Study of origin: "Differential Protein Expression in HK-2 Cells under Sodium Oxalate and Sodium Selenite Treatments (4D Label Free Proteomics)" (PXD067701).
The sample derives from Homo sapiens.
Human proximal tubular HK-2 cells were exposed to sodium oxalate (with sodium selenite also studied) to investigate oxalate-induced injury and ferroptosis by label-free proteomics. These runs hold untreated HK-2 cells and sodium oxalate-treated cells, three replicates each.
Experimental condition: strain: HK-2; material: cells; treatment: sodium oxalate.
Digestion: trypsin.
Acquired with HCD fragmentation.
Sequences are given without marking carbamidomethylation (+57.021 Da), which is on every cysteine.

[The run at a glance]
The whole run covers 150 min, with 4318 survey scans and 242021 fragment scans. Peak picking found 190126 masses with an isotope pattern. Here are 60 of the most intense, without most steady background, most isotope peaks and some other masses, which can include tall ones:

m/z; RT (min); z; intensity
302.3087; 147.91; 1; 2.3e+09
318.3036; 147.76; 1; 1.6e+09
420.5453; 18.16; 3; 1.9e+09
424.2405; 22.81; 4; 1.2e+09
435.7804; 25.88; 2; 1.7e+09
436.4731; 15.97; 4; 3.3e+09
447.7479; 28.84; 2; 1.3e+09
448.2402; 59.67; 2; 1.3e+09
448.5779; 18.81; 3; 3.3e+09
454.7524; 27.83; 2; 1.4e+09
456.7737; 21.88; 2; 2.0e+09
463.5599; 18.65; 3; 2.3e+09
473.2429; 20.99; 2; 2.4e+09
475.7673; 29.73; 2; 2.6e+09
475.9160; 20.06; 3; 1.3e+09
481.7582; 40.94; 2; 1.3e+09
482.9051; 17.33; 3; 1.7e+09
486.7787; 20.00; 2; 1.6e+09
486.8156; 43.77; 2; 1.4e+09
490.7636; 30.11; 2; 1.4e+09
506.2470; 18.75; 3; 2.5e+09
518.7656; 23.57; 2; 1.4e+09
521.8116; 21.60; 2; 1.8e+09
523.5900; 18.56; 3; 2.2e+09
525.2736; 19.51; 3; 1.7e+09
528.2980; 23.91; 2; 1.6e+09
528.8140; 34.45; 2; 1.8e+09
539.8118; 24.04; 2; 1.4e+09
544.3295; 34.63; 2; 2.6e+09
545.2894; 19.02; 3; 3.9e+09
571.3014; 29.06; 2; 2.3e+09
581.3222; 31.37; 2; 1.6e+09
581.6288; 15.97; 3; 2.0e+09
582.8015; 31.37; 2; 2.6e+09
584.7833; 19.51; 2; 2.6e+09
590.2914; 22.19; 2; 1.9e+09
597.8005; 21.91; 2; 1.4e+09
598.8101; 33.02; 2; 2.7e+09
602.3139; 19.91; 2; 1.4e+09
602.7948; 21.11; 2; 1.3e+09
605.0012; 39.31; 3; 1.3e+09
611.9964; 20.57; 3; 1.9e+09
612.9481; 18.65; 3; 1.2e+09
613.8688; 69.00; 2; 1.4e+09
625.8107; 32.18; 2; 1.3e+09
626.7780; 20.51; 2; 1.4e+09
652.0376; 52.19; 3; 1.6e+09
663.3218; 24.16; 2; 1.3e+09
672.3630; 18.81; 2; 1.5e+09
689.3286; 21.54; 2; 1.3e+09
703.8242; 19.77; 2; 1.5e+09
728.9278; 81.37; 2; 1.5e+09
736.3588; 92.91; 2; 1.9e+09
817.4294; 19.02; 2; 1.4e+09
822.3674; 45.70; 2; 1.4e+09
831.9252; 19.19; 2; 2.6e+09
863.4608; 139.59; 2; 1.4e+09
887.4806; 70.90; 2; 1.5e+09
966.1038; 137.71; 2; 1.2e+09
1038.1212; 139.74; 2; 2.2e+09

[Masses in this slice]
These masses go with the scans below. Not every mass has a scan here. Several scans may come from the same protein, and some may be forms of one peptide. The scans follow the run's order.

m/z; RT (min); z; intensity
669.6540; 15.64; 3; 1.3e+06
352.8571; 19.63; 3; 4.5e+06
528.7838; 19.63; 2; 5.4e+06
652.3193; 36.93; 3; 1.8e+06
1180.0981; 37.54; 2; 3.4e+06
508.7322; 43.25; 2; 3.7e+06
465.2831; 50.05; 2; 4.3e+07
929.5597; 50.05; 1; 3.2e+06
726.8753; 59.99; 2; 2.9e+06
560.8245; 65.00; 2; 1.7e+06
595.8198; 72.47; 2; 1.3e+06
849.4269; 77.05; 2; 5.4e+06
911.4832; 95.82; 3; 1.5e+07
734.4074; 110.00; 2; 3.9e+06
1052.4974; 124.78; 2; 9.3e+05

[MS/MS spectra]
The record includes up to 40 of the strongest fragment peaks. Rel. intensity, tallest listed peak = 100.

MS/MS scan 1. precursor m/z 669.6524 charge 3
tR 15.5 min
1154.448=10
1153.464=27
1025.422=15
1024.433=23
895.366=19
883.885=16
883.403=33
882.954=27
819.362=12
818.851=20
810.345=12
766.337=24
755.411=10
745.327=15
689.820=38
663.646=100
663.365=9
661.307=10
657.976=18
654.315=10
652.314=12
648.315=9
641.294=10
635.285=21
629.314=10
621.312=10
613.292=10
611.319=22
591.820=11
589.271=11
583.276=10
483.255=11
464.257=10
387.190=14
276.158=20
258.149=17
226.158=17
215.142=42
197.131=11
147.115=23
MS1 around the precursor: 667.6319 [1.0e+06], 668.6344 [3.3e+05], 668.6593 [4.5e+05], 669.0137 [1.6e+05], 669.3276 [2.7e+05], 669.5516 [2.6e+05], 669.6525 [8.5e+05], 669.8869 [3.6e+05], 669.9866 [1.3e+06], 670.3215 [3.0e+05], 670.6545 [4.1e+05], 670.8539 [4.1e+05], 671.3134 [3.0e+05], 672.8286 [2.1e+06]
First choice: EIKEEPKEEEMTEEEK - 99%
Protein: Transcription elongation regulator 1 (TCERG1, O14776)
Annotation: 147.115 y1; 276.158 y2; 635.285 y5; 766.337 y6; 895.366 y7; 1024.433 y8; 1153.464 y9; 641.294 y10++; 689.820 y11++; 818.851 y13++; 629.314 b5; 621.312 b10++; 258.149 y2-H2O; 387.190 y3-H2O; 745.327 y12-H2O++; 810.345 y13-NH3++; 611.319 b5-H2O; 483.255 b8-H2O++; 215.142 a2; 663.646 p-H2O+++; 226.158 int(PK)

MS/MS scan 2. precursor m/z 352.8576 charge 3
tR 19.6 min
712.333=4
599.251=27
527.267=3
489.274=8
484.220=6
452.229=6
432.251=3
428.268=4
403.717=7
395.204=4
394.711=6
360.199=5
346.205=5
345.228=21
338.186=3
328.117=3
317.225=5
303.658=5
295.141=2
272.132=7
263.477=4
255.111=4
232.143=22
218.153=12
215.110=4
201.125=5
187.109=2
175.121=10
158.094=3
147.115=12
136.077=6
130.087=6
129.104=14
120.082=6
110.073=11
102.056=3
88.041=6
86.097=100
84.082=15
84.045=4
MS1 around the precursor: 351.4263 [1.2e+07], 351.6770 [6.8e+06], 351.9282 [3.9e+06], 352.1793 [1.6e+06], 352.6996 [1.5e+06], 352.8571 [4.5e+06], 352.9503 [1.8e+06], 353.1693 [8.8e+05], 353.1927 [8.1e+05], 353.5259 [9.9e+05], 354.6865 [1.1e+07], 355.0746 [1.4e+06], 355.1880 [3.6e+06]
First choice: DRPDDLIGR - 99%
Protein: Transcription elongation regulator 1 (TCERG1, O14776)
Annotation: 175.121 y1; 232.143 y2; 345.228 y3; 484.220 b4; 599.251 b5; 712.333 b6; 158.094 y1-NH3; 255.111 b2-NH3; 88.041 a1; 328.117 int(PDD); 86.097 imm. L/I

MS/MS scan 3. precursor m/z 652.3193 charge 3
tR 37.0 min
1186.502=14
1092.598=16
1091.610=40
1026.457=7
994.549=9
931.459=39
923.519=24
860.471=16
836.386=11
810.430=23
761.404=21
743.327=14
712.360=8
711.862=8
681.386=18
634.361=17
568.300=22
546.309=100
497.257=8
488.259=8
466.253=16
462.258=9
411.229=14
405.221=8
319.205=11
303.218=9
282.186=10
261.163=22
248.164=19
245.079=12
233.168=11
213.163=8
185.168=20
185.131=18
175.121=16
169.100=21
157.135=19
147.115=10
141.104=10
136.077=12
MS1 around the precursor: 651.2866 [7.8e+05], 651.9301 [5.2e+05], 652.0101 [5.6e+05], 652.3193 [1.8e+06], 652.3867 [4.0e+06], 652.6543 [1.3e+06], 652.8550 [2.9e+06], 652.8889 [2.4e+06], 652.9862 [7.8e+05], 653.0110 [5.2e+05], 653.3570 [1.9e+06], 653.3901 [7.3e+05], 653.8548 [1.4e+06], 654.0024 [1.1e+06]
First choice: ALVSVGEICQDYDSDKR - 90%
Protein: Copine-7 (CPNE7, Q9UBL6)
Annotation: 175.121 y1; 303.218 y2; 1026.457 y8; 1186.502 y9; 743.327 y12++; 836.386 y14++; 185.131 b2; 157.135 a2; 136.077 imm. Y

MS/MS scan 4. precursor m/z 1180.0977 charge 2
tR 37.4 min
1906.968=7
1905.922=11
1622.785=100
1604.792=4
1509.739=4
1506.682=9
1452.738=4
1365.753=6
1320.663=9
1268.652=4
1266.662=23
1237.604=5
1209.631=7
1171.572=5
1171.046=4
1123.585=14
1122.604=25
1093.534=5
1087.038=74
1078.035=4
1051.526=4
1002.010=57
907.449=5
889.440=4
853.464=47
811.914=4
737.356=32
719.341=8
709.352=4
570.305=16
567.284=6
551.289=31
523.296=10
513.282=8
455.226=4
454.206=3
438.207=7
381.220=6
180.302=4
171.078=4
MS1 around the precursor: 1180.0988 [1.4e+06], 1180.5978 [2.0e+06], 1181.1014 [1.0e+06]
First choice: GEP[+15.9949]GPP[+15.9949]GLP[+15.9949]GSVGSP[+15.9949]GVP[+15.9949]GIGPP[+15.9949]GAR - 35%
Protein: Collagen alpha-1(IV) chain (COL4A1, P02462), if the peptide is right
Annotation: 513.282 y5; 570.305 y6; 853.464 y9; 1122.604 y12; 1209.631 y13; 1266.662 y14; 1452.738 y16; 1509.739 y17; 1622.785 y18; 811.914 y18++; 1002.010 y22++; 1087.038 y24++; 737.356 b8; 1093.534 b12; 1506.682 b17; 1604.792 y18-H2O; 1078.035 y24-H2O++; 719.341 b8-H2O; 709.352 a8; 1171.572 p-NH3++; 171.078 int(P[+15.9949]G); 551.289 int(P[+15.9949]GPP[+15.9949]GL)

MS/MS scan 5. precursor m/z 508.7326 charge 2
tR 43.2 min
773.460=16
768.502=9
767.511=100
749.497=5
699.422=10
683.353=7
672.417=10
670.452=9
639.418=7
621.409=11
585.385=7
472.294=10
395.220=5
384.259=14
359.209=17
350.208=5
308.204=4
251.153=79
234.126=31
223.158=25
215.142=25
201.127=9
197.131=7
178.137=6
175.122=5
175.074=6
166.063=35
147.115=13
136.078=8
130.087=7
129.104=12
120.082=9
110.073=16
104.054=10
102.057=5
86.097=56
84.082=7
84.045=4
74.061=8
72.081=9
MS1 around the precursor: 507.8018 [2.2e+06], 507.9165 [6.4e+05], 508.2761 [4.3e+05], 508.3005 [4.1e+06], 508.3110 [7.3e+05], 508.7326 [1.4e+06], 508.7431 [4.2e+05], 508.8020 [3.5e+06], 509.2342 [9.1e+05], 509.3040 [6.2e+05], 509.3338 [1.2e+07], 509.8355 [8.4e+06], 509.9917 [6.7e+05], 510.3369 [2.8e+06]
First choice: DSMMEYLK - 40%
Protein: Radixin (RDX, P35241), if the peptide is right
Annotation: 147.115 y1; 683.353 y5; 130.087 y1-NH3; 175.074 a2; 84.045 imm. E-H2O; 84.082 imm. K-NH3; 86.097 imm. L/I; 104.054 imm. M; 136.078 imm. Y

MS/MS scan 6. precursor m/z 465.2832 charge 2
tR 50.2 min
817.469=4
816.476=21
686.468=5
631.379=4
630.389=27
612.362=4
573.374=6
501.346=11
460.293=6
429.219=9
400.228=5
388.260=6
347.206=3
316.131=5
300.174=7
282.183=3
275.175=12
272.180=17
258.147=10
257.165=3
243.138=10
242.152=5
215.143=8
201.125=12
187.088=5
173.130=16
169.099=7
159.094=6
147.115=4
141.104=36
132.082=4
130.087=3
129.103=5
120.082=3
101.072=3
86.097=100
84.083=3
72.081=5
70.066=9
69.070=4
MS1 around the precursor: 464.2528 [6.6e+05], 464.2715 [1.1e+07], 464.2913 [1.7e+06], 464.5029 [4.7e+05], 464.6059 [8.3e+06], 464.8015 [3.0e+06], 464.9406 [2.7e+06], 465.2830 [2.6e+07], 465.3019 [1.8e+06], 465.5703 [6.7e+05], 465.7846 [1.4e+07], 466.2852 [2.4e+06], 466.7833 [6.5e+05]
First choice: LEWLLQK - 99%
Protein: DNA polymerase epsilon catalytic subunit A (POLE, Q07864)
Annotation: 147.115 y1; 275.175 y2; 388.260 y3; 501.346 y4; 816.476 y6; 243.138 b2; 429.219 b3; 129.103 y1-H2O; 130.087 y1-NH3; 257.165 y2-H2O; 258.147 y2-NH3; 400.228 y6-NH3++; 215.143 a2; 242.152 int(LQ); 272.180 int(WL-CO); 300.174 int(WL); 316.131 int(EW); 84.083 imm. K-NH3; 86.097 imm. L/I; 101.072 imm. Q; 159.094 imm. W

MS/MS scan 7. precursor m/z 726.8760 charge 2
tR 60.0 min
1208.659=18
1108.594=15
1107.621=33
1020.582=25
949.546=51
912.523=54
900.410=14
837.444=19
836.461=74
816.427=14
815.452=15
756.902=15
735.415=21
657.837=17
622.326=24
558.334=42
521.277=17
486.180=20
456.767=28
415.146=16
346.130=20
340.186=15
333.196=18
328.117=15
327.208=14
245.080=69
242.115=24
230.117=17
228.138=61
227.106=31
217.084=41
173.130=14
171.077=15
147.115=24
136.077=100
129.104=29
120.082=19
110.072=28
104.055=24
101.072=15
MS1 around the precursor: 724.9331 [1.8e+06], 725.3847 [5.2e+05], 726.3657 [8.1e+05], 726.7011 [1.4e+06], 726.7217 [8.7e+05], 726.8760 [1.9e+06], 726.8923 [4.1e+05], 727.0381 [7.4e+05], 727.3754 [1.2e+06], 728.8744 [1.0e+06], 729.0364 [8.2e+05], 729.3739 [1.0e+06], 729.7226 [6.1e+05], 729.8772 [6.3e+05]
First choice: DETSAITLTSTWK - 99%
Protein: Transcription elongation regulator 1 (TCERG1, O14776)
Annotation: 147.115 y1; 333.196 y2; 521.277 y4; 622.326 y5; 735.415 y6; 836.461 y7; 949.546 y8; 1020.582 y9; 1107.621 y10; 1208.659 y11; 245.080 b2; 346.130 b3; 129.104 y1-H2O; 328.117 b3-H2O; 415.146 b4-H2O; 217.084 a2

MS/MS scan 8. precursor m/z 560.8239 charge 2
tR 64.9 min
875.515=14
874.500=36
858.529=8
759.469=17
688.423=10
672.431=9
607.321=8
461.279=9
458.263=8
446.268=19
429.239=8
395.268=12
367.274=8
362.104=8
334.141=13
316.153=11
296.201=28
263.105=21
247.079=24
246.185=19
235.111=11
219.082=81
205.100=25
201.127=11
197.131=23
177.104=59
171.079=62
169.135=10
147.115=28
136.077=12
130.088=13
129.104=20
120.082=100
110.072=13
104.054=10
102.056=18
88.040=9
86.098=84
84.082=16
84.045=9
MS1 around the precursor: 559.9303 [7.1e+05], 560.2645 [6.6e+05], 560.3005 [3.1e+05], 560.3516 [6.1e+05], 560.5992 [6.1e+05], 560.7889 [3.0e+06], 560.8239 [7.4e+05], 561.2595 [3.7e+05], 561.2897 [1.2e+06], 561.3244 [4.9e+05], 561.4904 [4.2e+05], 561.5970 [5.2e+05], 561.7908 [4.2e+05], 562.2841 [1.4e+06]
First choice: FDAVTDVIIK - 60%
Protein: Guanine nucleotide-binding protein G(i) subunit alpha-2 (GNAI2, P04899) (or a close relative), if the peptide is right
Annotation: 147.115 y1; 688.423 y6; 858.529 y8; 263.105 b2; 334.141 b3; 129.104 y1-H2O; 130.088 y1-NH3; 235.111 a2; 316.153 int(VTD); 429.239 int(TDVI); 84.082 imm. K-NH3; 86.098 imm. L/I; 88.040 imm. D; 120.082 imm. F

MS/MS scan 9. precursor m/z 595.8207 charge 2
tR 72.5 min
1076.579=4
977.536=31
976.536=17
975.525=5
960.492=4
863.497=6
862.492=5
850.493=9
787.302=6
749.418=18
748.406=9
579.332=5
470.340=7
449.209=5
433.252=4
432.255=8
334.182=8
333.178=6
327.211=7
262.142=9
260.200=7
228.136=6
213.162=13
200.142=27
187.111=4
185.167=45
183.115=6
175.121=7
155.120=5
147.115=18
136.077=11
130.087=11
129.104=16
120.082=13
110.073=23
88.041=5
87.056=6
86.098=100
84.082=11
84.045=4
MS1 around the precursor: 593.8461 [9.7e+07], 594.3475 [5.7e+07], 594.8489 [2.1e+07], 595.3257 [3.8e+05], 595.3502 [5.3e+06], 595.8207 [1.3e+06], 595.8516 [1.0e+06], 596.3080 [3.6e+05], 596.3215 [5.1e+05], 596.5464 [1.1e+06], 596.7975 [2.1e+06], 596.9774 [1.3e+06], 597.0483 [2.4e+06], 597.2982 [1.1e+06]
First choice: DGPATGLGSFLR - 90%
Protein: DNA polymerase epsilon catalytic subunit A (POLE, Q07864)
Annotation: 175.121 y1; 579.332 y5; 749.418 y7; 850.493 y8; 88.041 a1; 228.136 int(GLG); 86.098 imm. L/I; 120.082 imm. F

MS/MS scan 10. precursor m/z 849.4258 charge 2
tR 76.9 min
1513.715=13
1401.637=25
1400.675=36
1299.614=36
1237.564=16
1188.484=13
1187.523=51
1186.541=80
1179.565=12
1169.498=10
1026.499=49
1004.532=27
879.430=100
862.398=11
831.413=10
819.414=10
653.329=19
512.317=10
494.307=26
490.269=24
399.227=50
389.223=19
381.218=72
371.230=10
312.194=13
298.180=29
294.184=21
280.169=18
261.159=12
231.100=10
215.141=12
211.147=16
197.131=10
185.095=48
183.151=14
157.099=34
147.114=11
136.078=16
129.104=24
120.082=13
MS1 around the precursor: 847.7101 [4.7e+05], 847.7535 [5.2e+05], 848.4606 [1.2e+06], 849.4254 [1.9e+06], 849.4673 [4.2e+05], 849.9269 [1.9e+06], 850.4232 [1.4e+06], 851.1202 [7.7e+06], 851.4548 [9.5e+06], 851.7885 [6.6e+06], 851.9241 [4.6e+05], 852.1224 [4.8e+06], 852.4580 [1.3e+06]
First choice: SPLTICFPEYTGANK - 99%
Protein: Guanine nucleotide-binding protein G(i) subunit alpha-2 (GNAI2, P04899)
Annotation: 147.114 y1; 261.159 y2; 389.223 y4; 490.269 y5; 653.329 y6; 879.430 y8; 1026.499 y9; 1186.541 y10; 1299.614 y11; 1400.675 y12; 185.095 b2; 298.180 b3; 399.227 b4; 512.317 b5; 819.414 b7; 129.104 y1-H2O; 862.398 y8-NH3; 1169.498 y10-NH3; 280.169 b3-H2O; 381.218 b4-H2O; 494.307 b5-H2O; 157.099 a2; 371.230 a4; 183.151 int(PL-CO); 197.131 int(LT-H2O); 211.147 int(PL); 215.141 int(LT); 294.184 int(PLT-H2O); 312.194 int(PLT); 120.082 imm. F; 136.078 imm. Y

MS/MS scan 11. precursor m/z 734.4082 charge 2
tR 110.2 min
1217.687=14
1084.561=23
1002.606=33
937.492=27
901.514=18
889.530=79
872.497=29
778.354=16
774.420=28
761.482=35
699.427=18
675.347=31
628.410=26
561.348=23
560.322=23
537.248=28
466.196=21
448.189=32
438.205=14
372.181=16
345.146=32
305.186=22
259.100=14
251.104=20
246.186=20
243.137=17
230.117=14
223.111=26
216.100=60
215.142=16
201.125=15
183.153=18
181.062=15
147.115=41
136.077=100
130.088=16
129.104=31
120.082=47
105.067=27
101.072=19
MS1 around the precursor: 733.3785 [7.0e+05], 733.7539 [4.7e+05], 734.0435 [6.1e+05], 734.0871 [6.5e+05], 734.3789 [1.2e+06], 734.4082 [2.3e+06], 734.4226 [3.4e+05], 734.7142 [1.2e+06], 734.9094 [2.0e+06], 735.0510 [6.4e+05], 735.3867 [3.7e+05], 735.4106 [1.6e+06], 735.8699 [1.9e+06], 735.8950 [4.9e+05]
First choice: YSNTIQSIMAIVK - 90%
Protein: Guanine nucleotide-binding protein G(i) subunit alpha-2 (GNAI2, P04899)
Annotation: 147.115 y1; 246.186 y2; 561.348 y5; 889.530 y8; 1002.606 y9; 1217.687 y11; 251.104 b2; 466.196 b4; 129.104 y1-H2O; 130.088 y1-NH3; 872.497 y8-NH3; 448.189 b4-H2O; 223.111 a2; 101.072 imm. Q; 136.077 imm. Y

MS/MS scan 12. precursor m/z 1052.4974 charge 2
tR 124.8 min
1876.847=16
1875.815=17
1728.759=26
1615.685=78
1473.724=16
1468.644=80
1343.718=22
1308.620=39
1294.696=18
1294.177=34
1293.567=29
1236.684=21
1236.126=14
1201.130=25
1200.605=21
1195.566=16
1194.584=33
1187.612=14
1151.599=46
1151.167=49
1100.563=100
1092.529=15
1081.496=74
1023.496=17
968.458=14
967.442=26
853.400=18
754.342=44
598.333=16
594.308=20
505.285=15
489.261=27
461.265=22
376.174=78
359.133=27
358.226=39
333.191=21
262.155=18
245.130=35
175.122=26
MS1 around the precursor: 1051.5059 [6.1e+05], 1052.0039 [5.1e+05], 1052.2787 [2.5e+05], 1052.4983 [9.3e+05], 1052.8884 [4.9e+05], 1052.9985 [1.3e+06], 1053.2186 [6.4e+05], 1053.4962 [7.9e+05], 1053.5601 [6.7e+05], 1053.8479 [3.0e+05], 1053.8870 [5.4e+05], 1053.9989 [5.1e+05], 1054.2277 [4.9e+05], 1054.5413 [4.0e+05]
First choice: MPFLFCNINNVCNFASR - 99%
Protein: Collagen alpha-1(IV) chain (COL4A1, P02462)
Annotation: 175.122 y1; 262.155 y2; 333.191 y3; 594.308 y5; 754.342 y6; 853.400 y7; 967.442 y8; 1081.496 y9; 1194.584 y10; 1308.620 y11; 1468.644 y12; 376.174 b3; 489.261 b4; 1023.496 b8; 245.130 y2-NH3; 461.265 a4; 505.285 int(PFLF)

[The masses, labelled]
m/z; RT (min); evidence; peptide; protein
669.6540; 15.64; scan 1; EIKEEPKEEEMTEEEK; TCERG1
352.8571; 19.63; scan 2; DRPDDLIGR; TCERG1
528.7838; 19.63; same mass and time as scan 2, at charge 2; DRPDDLIGR; TCERG1
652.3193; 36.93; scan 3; ALVSVGEICQDYDSDKR; CPNE7
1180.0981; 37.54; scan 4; GEP[+15.9949]GPP[+15.9949]GLP[+15.9949]GSVGSP[+15.9949]GVP[+15.9949]GIGPP[+15.9949]GAR (only a guess); COL4A1, if the peptide is right
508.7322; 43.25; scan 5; DSMMEYLK (only a guess); RDX, if the peptide is right
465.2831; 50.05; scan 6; LEWLLQK; POLE
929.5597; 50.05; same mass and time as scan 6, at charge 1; LEWLLQK; POLE
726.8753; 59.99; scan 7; DETSAITLTSTWK; TCERG1
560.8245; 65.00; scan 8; FDAVTDVIIK (uncertain); GNAI2 (or a close relative), if the peptide is right
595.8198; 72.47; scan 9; DGPATGLGSFLR; POLE
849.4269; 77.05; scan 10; SPLTICFPEYTGANK; GNAI2
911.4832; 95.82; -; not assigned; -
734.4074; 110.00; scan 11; YSNTIQSIMAIVK; GNAI2
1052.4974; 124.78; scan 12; MPFLFCNINNVCNFASR; COL4A1

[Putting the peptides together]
- Scans 1, 2 and 7: 3 peptides of Transcription elongation regulator 1 (TCERG1, O14776). These scans cover residues 501-516, 557-565 and 966-978 of its 1098 residues.
- Scans 6 and 9: 2 peptides of DNA polymerase epsilon catalytic subunit A (POLE, Q07864). These scans cover residues 1309-1320 and 2274-2280 of its 2286 residues.
- Scans 10 and 11: 2 peptides of Guanine nucleotide-binding protein G(i) subunit alpha-2 (GNAI2, P04899). These scans cover residues 74-86 and 282-296 of its 355 residues. Scan 8 may belong here too.